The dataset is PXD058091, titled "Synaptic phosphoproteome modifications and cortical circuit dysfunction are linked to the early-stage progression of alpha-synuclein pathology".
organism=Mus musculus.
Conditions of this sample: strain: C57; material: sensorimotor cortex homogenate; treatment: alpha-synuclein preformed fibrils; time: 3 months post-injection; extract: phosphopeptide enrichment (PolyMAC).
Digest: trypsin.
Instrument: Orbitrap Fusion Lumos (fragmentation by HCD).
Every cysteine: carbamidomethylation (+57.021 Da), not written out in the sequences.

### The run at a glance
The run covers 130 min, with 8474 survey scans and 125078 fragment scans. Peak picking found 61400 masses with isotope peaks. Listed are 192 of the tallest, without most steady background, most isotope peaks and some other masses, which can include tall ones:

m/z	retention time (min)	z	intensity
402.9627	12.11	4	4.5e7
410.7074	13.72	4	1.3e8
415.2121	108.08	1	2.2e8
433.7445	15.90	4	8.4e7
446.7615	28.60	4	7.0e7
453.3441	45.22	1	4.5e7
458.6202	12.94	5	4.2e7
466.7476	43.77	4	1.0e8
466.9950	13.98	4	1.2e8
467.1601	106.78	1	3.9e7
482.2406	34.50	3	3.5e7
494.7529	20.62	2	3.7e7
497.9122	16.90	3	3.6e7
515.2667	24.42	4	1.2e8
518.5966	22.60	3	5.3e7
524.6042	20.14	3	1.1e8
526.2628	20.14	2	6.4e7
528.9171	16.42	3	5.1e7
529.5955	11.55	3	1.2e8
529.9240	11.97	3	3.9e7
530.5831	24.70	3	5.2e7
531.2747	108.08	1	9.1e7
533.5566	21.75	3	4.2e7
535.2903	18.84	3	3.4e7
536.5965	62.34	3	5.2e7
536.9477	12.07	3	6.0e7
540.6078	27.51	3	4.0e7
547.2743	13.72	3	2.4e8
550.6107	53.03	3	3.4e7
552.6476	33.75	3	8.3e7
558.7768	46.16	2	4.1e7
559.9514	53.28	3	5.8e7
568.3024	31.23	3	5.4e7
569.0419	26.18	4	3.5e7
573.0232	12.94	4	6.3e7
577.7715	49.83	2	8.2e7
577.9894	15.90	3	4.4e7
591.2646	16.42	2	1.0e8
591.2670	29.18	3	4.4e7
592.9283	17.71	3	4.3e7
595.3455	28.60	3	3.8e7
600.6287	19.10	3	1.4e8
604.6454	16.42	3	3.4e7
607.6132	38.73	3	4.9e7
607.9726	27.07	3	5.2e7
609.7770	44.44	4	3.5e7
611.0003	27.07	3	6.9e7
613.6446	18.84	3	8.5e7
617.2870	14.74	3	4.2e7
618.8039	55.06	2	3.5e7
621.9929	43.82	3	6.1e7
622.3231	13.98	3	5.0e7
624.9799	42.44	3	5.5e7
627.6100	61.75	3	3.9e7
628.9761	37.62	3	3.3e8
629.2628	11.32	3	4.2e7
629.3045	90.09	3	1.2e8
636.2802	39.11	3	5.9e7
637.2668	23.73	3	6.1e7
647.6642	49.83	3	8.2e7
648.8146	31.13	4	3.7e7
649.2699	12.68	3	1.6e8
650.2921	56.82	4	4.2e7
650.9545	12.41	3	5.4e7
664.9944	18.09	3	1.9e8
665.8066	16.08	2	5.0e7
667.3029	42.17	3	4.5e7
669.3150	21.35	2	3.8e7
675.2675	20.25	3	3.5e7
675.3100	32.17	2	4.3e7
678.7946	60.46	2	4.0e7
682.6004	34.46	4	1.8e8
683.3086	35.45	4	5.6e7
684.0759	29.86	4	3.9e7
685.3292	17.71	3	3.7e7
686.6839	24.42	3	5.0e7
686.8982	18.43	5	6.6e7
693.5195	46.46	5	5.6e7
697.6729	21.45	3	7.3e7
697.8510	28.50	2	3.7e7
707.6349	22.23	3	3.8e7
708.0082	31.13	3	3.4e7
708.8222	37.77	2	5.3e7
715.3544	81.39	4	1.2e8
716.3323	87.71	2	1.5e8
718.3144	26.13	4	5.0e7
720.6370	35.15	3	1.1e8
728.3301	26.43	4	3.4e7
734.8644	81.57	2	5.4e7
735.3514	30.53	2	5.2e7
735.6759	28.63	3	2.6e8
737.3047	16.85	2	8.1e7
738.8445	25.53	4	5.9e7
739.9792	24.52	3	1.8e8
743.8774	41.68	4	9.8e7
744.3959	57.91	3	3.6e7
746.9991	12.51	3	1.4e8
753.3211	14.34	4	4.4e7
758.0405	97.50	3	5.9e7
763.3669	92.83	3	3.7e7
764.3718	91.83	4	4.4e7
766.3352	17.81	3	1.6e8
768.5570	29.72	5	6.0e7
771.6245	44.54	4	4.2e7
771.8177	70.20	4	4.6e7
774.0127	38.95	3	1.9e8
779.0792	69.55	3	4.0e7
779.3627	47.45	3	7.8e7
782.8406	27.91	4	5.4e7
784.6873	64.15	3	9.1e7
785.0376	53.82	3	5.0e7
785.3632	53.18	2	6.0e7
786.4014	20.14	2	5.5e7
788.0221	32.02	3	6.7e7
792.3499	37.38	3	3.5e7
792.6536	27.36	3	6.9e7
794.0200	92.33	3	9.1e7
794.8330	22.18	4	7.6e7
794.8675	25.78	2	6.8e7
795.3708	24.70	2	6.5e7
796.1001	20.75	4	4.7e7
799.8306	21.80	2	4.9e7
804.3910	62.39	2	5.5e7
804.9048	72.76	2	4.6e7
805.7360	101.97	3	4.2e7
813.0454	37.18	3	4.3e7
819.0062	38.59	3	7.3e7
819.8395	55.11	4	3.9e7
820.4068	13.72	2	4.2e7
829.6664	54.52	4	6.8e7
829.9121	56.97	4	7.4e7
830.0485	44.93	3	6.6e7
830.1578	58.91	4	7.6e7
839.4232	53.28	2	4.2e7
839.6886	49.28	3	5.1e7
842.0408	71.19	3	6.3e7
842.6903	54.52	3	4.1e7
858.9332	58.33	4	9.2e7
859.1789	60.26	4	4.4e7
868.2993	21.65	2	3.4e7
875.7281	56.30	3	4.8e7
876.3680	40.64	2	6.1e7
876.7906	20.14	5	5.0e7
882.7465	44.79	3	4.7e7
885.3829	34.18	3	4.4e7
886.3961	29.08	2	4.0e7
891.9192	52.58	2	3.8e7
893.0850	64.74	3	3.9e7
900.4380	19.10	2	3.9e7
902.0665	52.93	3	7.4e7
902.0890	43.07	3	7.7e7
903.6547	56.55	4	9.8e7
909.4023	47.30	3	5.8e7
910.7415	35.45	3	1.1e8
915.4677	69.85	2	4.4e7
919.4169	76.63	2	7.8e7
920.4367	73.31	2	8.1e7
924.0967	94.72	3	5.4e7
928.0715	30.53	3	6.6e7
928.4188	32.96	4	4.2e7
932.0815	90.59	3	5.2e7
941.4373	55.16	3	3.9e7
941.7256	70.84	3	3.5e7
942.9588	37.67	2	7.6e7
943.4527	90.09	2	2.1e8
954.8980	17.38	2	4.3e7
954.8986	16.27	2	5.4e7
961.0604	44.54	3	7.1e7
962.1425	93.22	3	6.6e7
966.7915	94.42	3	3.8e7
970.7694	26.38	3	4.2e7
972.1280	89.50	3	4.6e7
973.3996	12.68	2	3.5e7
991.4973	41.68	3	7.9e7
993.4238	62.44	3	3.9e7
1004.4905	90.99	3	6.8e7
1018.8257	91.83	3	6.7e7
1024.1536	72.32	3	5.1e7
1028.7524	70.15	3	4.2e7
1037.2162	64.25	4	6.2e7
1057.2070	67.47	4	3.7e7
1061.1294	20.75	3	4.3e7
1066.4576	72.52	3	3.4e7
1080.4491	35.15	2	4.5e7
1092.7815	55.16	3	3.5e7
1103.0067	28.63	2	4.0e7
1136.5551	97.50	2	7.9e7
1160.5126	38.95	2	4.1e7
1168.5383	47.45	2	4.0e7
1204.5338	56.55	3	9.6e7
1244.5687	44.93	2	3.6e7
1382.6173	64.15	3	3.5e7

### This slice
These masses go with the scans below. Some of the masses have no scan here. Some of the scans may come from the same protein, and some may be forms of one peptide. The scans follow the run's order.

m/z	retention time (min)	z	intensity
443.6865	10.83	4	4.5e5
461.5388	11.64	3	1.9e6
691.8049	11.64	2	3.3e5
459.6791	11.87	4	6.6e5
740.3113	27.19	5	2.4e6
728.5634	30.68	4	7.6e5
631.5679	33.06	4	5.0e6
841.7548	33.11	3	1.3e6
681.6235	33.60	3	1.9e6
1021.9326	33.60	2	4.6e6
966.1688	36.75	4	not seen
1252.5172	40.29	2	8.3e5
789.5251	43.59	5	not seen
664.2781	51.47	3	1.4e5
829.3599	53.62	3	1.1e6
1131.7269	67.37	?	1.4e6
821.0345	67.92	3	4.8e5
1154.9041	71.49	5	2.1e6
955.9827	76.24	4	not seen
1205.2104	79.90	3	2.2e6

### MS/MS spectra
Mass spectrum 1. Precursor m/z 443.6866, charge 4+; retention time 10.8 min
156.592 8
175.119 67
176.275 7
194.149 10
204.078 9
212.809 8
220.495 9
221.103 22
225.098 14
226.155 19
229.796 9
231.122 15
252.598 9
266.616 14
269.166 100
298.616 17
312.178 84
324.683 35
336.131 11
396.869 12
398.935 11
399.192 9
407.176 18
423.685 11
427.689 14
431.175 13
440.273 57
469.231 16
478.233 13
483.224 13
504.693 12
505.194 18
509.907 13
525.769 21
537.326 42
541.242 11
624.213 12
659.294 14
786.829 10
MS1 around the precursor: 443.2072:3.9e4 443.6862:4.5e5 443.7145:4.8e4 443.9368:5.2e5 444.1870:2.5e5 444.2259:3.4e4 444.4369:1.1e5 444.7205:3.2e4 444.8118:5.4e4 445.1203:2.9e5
Peaks accounted for:
156.592: y2 2+
175.119: y1
221.103: b2-CH4SO
225.098: internal-SH
226.155: internal-PK
269.166: y4 2+
312.178: y2
324.683: y5-H2O 2+
336.131: b3-CH4SO
427.689: p-CH4SO 4+
440.273: y3
469.231: y8-H3PO4 2+
504.693: b9-H3PO4 2+
525.769: y9-H3PO4 2+
537.326: y4
624.213: b5
Leading candidate: M[+15.9949]HDSHLSS[+79.9663]DEPKHR, tentative, 50%; or M[+15.9949]HDSHLS[+79.9663]SDEPKHR, tentative, 45%
Source protein: Excitatory amino acid transporter 2 (Slc1a2, P43006)

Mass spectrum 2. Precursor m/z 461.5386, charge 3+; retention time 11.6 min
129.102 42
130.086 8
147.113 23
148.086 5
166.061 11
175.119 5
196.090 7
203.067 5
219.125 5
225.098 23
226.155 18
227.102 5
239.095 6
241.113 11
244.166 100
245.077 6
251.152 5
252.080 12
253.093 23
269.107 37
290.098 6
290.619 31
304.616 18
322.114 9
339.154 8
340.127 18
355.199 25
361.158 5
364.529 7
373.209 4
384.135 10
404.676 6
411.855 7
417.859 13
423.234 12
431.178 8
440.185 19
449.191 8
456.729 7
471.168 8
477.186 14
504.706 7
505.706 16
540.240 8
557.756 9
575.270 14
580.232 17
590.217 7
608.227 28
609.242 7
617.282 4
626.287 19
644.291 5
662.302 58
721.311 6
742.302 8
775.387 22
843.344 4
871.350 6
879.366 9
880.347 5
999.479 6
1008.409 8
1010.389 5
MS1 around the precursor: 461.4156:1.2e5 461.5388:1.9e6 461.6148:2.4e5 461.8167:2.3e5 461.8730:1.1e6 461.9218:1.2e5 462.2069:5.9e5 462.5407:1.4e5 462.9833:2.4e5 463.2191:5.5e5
Peaks accounted for:
129.102: y1-H2O
130.086: y1-NH3
147.113: y1
203.067: internal-DS
225.098: internal-SH
226.155: y2-H2O
227.102: internal-EP
241.113: a2
244.166: y2
245.077: internal-DE
251.152: internal-HL
253.093: internal-HD
269.107: b2
290.098: internal-SSD
304.616: b5 2+
322.114: internal-HDS-H2O
340.127: internal-HDS
355.199: y3-H2O
361.158: b6 2+
373.209: y3
384.135: b3
404.676: b7 2+
417.859: y11 3+
456.729: y8 2+
471.168: b4
477.186: internal-HDSH
505.706: b9 2+
557.756: y10 2+
575.270: y5
580.232: a5
590.217: b5-H2O
608.227: b5
617.282: y11-H2O 2+
626.287: y11 2+
644.291: y6-H2O
662.302: y6
721.311: b6
775.387: y7
999.479: y9
Leading candidate: MHDSHLSSDEPK, confident, 99%
Source protein: Excitatory amino acid transporter 2 (Slc1a2, P43006)

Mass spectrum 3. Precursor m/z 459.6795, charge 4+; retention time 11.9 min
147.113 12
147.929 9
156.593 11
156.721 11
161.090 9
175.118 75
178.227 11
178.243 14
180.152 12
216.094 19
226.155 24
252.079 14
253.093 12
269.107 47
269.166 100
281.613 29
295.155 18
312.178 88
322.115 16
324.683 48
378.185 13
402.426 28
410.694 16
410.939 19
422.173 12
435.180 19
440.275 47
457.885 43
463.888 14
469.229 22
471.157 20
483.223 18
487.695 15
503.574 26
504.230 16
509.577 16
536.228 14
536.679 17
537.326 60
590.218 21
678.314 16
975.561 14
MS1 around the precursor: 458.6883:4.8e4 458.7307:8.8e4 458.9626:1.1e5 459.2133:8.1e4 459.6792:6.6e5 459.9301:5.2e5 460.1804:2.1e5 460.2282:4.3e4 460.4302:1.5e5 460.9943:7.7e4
Peaks accounted for:
156.593: y2 2+
175.118: y1
226.155: internal-PK
253.093: internal-HD
269.107: b2
269.166: y4 2+
295.155: y2-NH3
312.178: y2
324.683: y5-H2O 2+
435.180: p-H3PO4 4+
440.275: y3
469.229: y8-H3PO4 2+
536.679: b9-H3PO4 2+
537.326: y4
590.218: b5-H3PO4
Leading candidate: MHDS[+79.9663]HLSS[+79.9663]DEPKHR, tentative, 45%; or MHDS[+79.9663]HLS[+79.9663]SDEPKHR, tentative, 40%; or MHDSHLS[+79.9663]S[+79.9663]DEPKHR, doubtful, 15%
Source protein: Excitatory amino acid transporter 2 (Slc1a2, P43006)

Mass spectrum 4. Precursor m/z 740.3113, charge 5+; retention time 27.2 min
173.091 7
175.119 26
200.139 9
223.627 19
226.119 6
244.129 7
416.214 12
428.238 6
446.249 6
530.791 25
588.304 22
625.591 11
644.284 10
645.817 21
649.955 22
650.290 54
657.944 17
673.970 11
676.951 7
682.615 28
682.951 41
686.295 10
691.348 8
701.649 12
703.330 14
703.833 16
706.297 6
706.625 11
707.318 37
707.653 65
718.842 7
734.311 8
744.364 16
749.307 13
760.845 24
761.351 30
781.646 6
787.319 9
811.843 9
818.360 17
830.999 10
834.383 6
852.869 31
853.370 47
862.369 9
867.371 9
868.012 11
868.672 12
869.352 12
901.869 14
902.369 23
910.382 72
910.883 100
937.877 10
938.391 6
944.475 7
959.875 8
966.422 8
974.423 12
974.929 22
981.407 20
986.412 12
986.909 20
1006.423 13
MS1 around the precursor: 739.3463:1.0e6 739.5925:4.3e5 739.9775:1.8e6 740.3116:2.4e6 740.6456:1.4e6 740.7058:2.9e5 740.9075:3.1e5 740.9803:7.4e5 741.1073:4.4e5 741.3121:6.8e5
Peaks accounted for:
175.119: y1
226.119: b2-NH3
625.591: y18 3+
657.944: y19 3+
686.295: y13 2+
811.843: y16 2+
834.383: y6
867.371: b8
869.352: y17 2+
937.877: y18 2+
981.407: b9
986.412: y19 2+
986.909: y19 2+ 13C
1006.423: y8
Leading candidate: KNMYSGGENVQMNGDTPHDGGHGGGGHGDCEELQR, fairly confident, 90%
Source protein: Electrogenic sodium bicarbonate cotransporter 1 (Slc4a4, O88343)

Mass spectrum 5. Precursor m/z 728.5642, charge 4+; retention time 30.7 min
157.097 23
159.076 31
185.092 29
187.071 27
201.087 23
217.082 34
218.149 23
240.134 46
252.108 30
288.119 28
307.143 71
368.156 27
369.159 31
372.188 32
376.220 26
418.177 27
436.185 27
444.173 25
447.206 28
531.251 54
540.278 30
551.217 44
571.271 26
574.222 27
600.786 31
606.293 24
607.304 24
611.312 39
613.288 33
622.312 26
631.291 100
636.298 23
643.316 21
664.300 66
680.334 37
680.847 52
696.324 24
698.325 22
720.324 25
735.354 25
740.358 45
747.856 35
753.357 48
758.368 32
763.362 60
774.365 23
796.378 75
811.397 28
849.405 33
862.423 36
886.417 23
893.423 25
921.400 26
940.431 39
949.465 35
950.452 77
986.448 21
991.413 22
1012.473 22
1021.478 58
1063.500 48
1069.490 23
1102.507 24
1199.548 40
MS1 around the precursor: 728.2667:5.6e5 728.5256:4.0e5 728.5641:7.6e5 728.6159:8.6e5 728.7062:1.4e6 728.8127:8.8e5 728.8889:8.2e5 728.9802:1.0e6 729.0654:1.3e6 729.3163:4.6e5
Peaks accounted for:
252.108: b2
307.143: y2
418.177: y3-H2O
436.185: y3
551.217: y4
574.222: b9 2+
600.786: y10 2+
636.298: y11 2+
664.300: y5
720.324: b6-H3PO4
753.357: y13 2+
763.362: y6
862.423: y7
921.400: b8-H3PO4
949.465: y8
1063.500: y9
Leading candidate: NHRES[+79.9663]NSNQCVYAAHNSVVIDECK, leaning, 65%; or NHRESNS[+79.9663]NQCVYAAHNSVVIDECK, doubtful, 30%
Source protein: Excitatory amino acid transporter 2 (Slc1a2, P43006)

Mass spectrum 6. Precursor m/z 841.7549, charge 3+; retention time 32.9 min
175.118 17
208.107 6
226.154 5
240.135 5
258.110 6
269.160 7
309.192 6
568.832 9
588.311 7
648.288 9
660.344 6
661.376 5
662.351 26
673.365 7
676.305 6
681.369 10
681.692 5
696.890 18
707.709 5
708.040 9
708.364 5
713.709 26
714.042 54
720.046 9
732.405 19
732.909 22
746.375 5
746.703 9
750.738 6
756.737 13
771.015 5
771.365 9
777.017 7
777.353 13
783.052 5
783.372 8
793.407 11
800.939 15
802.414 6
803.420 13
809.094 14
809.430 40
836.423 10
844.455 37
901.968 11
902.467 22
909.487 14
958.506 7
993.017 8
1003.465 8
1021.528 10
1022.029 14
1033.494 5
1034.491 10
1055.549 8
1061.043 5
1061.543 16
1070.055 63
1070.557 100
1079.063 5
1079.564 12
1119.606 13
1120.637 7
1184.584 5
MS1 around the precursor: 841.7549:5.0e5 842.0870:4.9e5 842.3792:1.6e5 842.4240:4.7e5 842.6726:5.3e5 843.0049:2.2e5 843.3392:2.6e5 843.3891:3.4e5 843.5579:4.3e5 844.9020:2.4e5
Peaks accounted for:
175.118: y1
269.160: b3-H2O
568.832: y10 2+
661.376: y12 2+
673.365: y6
696.890: y13 2+
732.405: y14 2+
732.909: y14 2+ 13C
800.939: y15 2+
809.094: p-H3PO4 3+
809.430: p-H3PO4 3+ 13C
844.455: y16 2+
901.968: y17 2+
902.467: y17 2+ 13C
909.487: y8-NH3
958.506: y18 2+
993.017: y19-H3PO4 2+
1021.528: y20-H3PO4 2+
1022.029: y20-H3PO4 2+ 13C
1070.055: y21-H3PO4 2+
1070.557: y21-H3PO4 2+ 13C
Leading candidate: GTKPGS[+79.9663]LDSHAAGQPLPRPSVSQR, confident, 98%
Source protein: 1-phosphatidylinositol 4,5-bisphosphate phosphodiesterase eta-2 (Plch2, A2AP18)

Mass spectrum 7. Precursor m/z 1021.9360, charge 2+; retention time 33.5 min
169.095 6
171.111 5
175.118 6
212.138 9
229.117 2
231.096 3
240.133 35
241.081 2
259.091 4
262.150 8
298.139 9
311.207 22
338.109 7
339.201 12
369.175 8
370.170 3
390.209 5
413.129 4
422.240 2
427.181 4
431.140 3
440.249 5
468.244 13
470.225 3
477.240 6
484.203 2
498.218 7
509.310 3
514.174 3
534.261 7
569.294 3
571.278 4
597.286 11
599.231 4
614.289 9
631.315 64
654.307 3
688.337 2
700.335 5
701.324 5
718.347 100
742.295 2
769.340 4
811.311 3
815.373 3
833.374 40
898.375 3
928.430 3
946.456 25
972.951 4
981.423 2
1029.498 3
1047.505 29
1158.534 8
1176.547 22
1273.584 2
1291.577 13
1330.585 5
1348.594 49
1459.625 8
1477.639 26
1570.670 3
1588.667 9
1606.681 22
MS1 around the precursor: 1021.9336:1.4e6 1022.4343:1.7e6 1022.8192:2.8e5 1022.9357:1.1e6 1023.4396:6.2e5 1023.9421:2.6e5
Peaks accounted for:
171.111: b2
175.118: y1
229.117: internal-VE
231.096: internal-ET
240.133: b3-H3PO4
241.081: internal-EE-H2O
259.091: internal-EE
262.150: y2
338.109: b3
339.201: b4-H3PO4
370.170: internal-PGSQ
390.209: y3
431.140: internal-EEGD
468.244: b5-H3PO4
477.240: y4
534.261: y5
597.286: b6-H3PO4
614.289: y6-NH3
631.315: y6
654.307: b7-H3PO4
700.335: y7-H2O
701.324: y7-NH3
718.347: y7
769.340: b8-H3PO4
833.374: y8
898.375: b9-H3PO4
946.456: y9
1029.498: y10-H2O
1047.505: y10
1158.534: y11-H2O
1176.547: y11
1291.577: y12
1330.585: y13-H2O
1348.594: y13
1459.625: y14-H2O
1477.639: y14
1588.667: y15-H2O
1606.681: y15
Leading candidate: VAS[+79.9663]VEEGDETLDSPGSQSR, confident, 99%
Source protein: 1-phosphatidylinositol 4,5-bisphosphate phosphodiesterase eta-2 (Plch2, A2AP18)

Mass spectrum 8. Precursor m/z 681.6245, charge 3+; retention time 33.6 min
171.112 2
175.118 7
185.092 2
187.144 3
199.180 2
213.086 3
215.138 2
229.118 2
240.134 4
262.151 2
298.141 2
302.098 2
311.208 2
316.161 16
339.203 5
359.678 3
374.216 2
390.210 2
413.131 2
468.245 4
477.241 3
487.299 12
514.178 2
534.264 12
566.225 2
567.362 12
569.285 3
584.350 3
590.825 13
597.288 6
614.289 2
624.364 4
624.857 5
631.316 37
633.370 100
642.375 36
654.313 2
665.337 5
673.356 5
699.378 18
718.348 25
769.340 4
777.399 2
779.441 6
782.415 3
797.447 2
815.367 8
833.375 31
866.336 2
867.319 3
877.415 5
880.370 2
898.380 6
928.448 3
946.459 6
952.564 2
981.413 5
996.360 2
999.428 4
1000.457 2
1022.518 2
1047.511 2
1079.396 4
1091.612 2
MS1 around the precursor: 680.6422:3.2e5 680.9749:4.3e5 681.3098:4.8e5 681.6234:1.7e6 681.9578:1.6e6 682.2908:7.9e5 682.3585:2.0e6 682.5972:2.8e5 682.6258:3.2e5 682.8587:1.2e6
The same neutral mass as scan 7, at another charge and at about the same time. Shared peaks include that scan's y3, y4, y5, y6, y7, y8, y9 and y10.
Peaks accounted for:
171.112: b2
175.118: y1
185.092: internal-SP
187.144: internal-TL-CO
215.138: internal-TL
229.118: internal-VE
240.134: b3-H3PO4
262.151: y2
302.098: internal-EGD
316.161: y6 2+
339.203: b4-H3PO4
359.678: y7 2+
390.210: y3
468.245: b5-H3PO4
477.241: y4
534.264: y5
566.225: b5
597.288: b6-H3PO4
614.289: y6-NH3
631.316: y6
654.313: b7-H3PO4
718.348: y7
769.340: b8-H3PO4
815.367: y8-H2O
833.375: y8
867.319: b8
898.380: b9-H3PO4
928.448: y9-H2O
946.459: y9
996.360: b9
999.428: b10-H3PO4
1047.511: y10
1079.396: b10-H2O
Leading candidate: VAS[+79.9663]VEEGDETLDSPGSQSR, confident, 99%
Source protein: 1-phosphatidylinositol 4,5-bisphosphate phosphodiesterase eta-2 (Plch2, A2AP18)

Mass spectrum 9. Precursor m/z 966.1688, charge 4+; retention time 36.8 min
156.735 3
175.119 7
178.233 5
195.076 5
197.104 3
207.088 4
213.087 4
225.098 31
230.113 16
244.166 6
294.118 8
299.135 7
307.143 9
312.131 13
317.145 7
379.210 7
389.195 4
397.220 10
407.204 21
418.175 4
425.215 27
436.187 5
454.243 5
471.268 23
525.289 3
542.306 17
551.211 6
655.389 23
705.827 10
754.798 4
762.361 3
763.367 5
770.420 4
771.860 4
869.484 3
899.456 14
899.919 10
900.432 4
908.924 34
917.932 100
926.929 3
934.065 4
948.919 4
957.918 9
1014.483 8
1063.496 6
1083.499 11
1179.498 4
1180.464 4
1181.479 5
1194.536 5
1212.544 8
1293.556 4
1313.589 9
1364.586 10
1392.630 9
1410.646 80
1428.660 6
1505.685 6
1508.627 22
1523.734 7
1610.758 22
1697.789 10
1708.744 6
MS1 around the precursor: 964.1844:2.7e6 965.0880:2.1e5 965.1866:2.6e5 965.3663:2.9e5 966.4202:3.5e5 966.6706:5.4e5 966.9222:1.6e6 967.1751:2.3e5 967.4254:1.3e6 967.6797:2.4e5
Peaks accounted for:
213.087: b2-NH3
230.113: b2
299.135: b3-H2O
307.143: y2
317.145: b3
418.175: y3-H2O
436.187: y3
551.211: y4
763.367: y6
1063.496: y9
1212.544: y21 2+
1505.685: y13
Leading candidate: TQSIY[+79.9663]DDKNHRESNSNQCVYAAHNSVVIDECK, doubtful, 30%; or TQSIYDDKNHRESNS[+79.9663]NQCVYAAHNSVVIDECK, doubtful, 25%; or TQSIYDDKNHRES[+79.9663]NSNQCVYAAHNSVVIDECK, doubtful, 20%; or TQSIYDDKNHRESNSNQCVY[+79.9663]AAHNSVVIDECK, doubtful, 5%
Source protein: Excitatory amino acid transporter 2 (Slc1a2, P43006)

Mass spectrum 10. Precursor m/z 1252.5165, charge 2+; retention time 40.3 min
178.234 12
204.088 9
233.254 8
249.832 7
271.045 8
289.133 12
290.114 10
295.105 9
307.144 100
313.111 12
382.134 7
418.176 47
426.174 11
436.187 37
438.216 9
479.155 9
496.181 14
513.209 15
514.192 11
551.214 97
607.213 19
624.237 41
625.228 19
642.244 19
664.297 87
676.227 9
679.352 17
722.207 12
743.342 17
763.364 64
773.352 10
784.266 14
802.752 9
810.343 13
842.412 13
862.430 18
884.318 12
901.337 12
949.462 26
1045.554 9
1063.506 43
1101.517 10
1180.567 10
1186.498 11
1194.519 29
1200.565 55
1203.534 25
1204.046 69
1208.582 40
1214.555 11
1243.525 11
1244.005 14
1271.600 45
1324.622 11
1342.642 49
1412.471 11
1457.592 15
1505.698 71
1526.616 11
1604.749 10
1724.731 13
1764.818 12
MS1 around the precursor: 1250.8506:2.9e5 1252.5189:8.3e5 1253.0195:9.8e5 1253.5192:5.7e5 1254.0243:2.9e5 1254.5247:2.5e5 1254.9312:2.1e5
Peaks accounted for:
289.133: y2-H2O
290.114: y2-NH3
307.144: y2
313.111: b3-H2O
418.176: y3-H2O
436.187: y3
514.192: b5-H3PO4
551.214: y4
642.244: b6-H3PO4
664.297: y5
722.207: b6-H2O
763.364: y6
862.430: y7
901.337: b8-H3PO4
949.462: y8
1063.506: y9
1200.565: y10
1203.534: p-H3PO4 2+
1204.046: p-H3PO4 2+ 13C
1243.525: p-H2O 2+
1244.005: p-NH3 2+
1271.600: y11
1324.622: y12-H2O
1342.642: y12
1457.592: b13-H3PO4
1505.698: y13
1604.749: y14
1764.818: y15
Leading candidate: ESNS[+79.9663]NQCVYAAHNSVVIDECK, tentative, 60%; or ES[+79.9663]NSNQCVYAAHNSVVIDECK, tentative, 40%
Source protein: Excitatory amino acid transporter 2 (Slc1a2, P43006)

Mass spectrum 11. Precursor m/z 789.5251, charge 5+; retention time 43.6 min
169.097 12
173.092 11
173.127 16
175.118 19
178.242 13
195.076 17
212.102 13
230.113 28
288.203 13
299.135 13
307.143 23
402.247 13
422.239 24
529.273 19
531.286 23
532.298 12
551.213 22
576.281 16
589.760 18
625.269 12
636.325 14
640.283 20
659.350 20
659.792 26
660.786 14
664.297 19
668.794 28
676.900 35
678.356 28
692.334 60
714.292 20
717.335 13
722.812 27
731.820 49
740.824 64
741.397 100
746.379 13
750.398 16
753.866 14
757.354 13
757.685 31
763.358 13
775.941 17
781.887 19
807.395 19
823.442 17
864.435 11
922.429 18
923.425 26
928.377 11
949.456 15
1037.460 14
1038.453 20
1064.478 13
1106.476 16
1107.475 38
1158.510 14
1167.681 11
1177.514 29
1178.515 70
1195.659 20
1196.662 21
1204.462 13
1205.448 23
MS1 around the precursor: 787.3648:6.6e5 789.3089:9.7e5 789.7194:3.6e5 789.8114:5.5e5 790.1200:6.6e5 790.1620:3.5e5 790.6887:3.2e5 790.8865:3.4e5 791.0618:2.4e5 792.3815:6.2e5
Peaks accounted for:
212.102: b2-H2O
230.113: b2
299.135: b3-H2O
307.143: y2
551.213: y4
664.297: y5
763.358: y6
928.377: b15 2+
949.456: y8
1064.478: y9
Leading candidate: TQSIYDDKNHRES[+79.9663]NSNQCVY[+79.9663]AAHN[+0.9840]SVVIDECK picked at isotope +1, doubtful, 30%; or TQSIY[+79.9663]DDKNHRESNSNQCVY[+79.9663]AAHNSVVIDECK picked at isotope +2, doubtful, 10%; or TQS[+79.9663]IYDDKNHRESNSNQCVY[+79.9663]AAHNSVVIDECK picked at isotope +2, doubtful, 10%; or TQSIYDDKNHRES[+79.9663]NSN[+0.9840]QCVY[+79.9663]AAHNSVVIDECK picked at isotope +1, doubtful, 5%
Source protein: Excitatory amino acid transporter 2 (Slc1a2, P43006), if the peptide is right

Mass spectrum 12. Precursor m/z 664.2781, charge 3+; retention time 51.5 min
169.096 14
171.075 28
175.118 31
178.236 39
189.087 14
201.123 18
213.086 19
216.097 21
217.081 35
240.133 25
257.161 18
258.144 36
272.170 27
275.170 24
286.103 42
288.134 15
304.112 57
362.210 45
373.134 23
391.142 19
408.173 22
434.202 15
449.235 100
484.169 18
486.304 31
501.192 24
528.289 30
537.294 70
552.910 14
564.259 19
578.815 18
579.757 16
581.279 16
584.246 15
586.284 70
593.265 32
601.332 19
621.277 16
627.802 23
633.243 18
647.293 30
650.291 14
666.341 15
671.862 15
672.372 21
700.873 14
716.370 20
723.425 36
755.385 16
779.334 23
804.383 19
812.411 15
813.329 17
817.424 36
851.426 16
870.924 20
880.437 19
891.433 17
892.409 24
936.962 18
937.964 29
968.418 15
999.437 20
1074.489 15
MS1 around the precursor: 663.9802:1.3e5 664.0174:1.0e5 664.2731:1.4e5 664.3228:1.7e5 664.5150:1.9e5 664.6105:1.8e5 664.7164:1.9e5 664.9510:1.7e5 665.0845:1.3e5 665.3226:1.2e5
Peaks accounted for:
171.075: b2-H2O
175.118: y1
189.087: b2
272.170: y2
286.103: b3-H2O
304.112: b3
362.210: y6 2+
537.294: y10-H3PO4 2+
586.284: y10 2+
627.802: y11-H3PO4 2+
723.425: y6
1074.489: y9
Leading candidate: STDMGFT[+79.9663]PPSS[+79.9663]PPTRPR, leaning, 65%; or STDMGFT[+79.9663]PPS[+79.9663]SPPTRPR, doubtful, 25%
Source protein: Kinesin-like protein KIF21B (Kif21b, Q9QXL1)

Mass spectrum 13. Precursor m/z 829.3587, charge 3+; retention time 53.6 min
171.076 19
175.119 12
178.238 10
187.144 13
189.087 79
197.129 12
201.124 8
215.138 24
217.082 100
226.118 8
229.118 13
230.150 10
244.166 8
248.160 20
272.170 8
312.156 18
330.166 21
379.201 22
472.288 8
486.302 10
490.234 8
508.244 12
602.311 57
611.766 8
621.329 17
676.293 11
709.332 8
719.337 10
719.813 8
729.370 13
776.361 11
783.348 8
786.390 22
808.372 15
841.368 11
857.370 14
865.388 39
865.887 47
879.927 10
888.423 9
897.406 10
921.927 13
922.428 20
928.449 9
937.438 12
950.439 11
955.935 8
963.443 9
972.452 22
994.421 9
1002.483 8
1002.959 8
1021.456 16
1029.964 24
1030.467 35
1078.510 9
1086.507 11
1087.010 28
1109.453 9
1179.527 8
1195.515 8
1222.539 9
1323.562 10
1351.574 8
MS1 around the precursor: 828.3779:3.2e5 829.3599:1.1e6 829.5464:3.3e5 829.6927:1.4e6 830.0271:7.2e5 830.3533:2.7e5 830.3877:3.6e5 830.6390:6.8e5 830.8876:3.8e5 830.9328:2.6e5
Peaks accounted for:
187.144: internal-TI-CO
189.087: a2
197.129: internal-TI-H2O
201.124: internal-LD-CO
215.138: internal-TI
217.082: b2
229.118: internal-LD
230.150: y2-H2O
248.160: y2
312.156: b3-H2O
330.166: b3
379.201: y3
490.234: y4-H2O
508.244: y4
621.329: y5
709.332: y11 2+
921.927: y15-H3PO4 2+
922.428: y15-H3PO4 2+ 13C
972.452: y16-H3PO4 2+
1029.964: y17-H3PO4 2+
1030.467: y17-H3PO4 2+ 13C
1086.507: y18-H3PO4 2+
Leading candidate: SELDTIDS[+79.9663]QHRMQEDIEMTK, fairly confident, 95%
Source protein: Excitatory amino acid transporter 2 (Slc1a2, P43006)

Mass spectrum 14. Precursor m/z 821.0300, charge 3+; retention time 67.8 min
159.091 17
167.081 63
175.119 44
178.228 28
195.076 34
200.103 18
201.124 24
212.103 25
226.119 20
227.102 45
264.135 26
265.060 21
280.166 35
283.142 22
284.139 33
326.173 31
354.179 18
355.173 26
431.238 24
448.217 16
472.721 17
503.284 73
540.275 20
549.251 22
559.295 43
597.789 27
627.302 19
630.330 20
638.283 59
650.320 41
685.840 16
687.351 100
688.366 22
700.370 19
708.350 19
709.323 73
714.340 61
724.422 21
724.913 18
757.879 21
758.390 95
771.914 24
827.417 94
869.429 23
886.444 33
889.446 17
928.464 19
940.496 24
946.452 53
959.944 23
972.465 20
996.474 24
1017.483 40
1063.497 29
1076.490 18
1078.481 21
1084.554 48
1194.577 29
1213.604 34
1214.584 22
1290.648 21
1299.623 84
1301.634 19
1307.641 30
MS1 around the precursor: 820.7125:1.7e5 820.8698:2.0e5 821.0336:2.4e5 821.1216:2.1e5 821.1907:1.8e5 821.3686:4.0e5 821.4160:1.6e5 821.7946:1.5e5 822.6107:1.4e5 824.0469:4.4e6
Peaks accounted for:
159.091: Imm-W
175.119: y1
200.103: internal-GAA
212.103: internal-PGG
226.119: internal-APG
283.142: internal-APGG
326.173: internal-PEV
354.179: internal-PGGAA
431.238: y5
559.295: y7
630.330: y8
638.283: b7-H3PO4
650.320: y17 2+
685.840: y18 2+
687.351: y9
709.323: b8-H3PO4
758.390: y10
889.446: y11
946.452: y12
1017.483: y13
1063.497: b11-H3PO4
1299.623: y17
Leading candidate: GAS[+79.9663]DPEVAPWAPGGAAGMAGAGAGAGAR picked at isotope +1, fairly confident, 90%
Source protein: Mitochondrial carrier homolog 1 (Mtch1, Q791T5)

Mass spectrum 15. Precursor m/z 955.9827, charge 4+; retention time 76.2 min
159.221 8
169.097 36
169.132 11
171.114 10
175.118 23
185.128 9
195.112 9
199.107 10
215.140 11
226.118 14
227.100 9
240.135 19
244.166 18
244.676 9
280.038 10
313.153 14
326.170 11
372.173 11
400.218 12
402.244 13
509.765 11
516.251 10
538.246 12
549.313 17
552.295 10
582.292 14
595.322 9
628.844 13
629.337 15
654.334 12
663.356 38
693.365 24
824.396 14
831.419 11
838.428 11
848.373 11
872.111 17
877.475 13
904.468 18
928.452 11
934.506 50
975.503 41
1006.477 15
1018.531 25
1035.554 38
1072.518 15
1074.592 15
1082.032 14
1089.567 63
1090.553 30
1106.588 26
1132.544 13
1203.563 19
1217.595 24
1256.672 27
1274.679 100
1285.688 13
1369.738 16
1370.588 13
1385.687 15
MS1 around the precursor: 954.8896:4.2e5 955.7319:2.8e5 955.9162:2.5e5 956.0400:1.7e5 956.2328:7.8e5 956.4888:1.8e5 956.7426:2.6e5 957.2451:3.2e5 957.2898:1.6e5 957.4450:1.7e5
Peaks accounted for: -
Leading candidate: no confident match

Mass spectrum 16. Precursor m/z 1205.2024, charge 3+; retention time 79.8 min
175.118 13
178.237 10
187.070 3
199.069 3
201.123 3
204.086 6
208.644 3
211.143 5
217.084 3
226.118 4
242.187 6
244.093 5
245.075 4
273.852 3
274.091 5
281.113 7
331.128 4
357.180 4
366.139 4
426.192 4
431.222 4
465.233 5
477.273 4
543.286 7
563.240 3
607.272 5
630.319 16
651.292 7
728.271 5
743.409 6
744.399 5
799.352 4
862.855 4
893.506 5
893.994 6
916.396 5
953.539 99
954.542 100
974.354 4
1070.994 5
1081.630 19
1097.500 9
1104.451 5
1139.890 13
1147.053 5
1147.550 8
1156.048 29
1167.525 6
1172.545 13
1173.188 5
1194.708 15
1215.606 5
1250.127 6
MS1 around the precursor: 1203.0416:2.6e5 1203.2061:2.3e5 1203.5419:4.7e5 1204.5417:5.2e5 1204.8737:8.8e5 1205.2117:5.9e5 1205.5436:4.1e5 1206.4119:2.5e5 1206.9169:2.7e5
Peaks accounted for:
175.118: y1
201.123: b2
426.192: b4-H2O
477.273: y9 2+
543.286: y5
607.272: b5
630.319: y6
743.409: y7
953.539: y9
954.542: y9 13C
1081.630: y10
1147.550: y21 2+
1194.708: y11
Leading candidate: ISENYSDKS[+79.9663]DVENADESSS[+79.9663]SILKPLISPAAER picked at isotope +2, doubtful, 10%; or ISENYSDKS[+79.9663]DVENADES[+79.9663]SSSILKPLISPAAER picked at isotope +2, doubtful, 10%; or ISENYSDKS[+79.9663]DVENADESS[+79.9663]SSILKPLISPAAER picked at isotope +2, doubtful, 10%; or ISENYS[+79.9663]DKSDVENADESSS[+79.9663]SILKPLISPAAER picked at isotope +2, doubtful, 5%
Source protein: Electrogenic sodium bicarbonate cotransporter 1 (Slc4a4, O88343), if the peptide is right

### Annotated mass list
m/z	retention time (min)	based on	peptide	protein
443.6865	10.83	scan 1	M[+15.9949]HDSHLSS[+79.9663]DEPKHR (site uncertain)	Slc1a2
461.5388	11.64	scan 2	MHDSHLSSDEPK	Slc1a2
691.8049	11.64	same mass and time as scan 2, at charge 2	MHDSHLSSDEPK	Slc1a2
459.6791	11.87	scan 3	MHDS[+79.9663]HLSS[+79.9663]DEPKHR (site uncertain)	Slc1a2
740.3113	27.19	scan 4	KNMYSGGENVQMNGDTPHDGGHGGGGHGDCEELQR	Slc4a4
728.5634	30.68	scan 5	NHRES[+79.9663]NSNQCVYAAHNSVVIDECK (site uncertain)	Slc1a2
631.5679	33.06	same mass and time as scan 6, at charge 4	GTKPGS[+79.9663]LDSHAAGQPLPRPSVSQR	Plch2
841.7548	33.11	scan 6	GTKPGS[+79.9663]LDSHAAGQPLPRPSVSQR	Plch2
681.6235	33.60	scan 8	VAS[+79.9663]VEEGDETLDSPGSQSR	Plch2
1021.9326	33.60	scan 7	VAS[+79.9663]VEEGDETLDSPGSQSR	Plch2
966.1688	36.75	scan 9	TQSIY[+79.9663]DDKNHRESNSNQCVYAAHNSVVIDECK (site uncertain)	Slc1a2
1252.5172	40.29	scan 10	ESNS[+79.9663]NQCVYAAHNSVVIDECK (site uncertain)	Slc1a2
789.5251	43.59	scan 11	TQSIYDDKNHRES[+79.9663]NSNQCVY[+79.9663]AAHN[+0.9840]SVVIDECK picked at isotope +1 (only a guess)	Slc1a2, if the peptide is right
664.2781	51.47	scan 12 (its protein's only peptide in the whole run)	STDMGFT[+79.9663]PPSS[+79.9663]PPTRPR (site uncertain)	Kif21b (rests on one peptide)
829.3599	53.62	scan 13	SELDTIDS[+79.9663]QHRMQEDIEMTK	Slc1a2
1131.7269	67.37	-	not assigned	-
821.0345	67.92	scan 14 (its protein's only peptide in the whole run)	GAS[+79.9663]DPEVAPWAPGGAAGMAGAGAGAGAR picked at isotope +1	Mtch1 (rests on one peptide)
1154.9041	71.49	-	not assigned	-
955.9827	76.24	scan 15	not assigned	-
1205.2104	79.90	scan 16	ISENYSDKS[+79.9663]DVENADESSS[+79.9663]SILKPLISPAAER picked at isotope +2 (only a guess)	Slc4a4, if the peptide is right

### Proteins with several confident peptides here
- Scans 1, 2, 3, 5, 9, 10 and 13: 6 peptides of Excitatory amino acid transporter 2 (Slc1a2, P43006). These scans cover residues 18-31 and 498-549 of its 572 residues. Scan 11 may belong here too.
- Scans 6, 7 and 8: 2 peptides of 1-phosphatidylinositol 4,5-bisphosphate phosphodiesterase eta-2 (Plch2, A2AP18). These scans cover residues 674-692 and 982-1005 of its 1501 residues.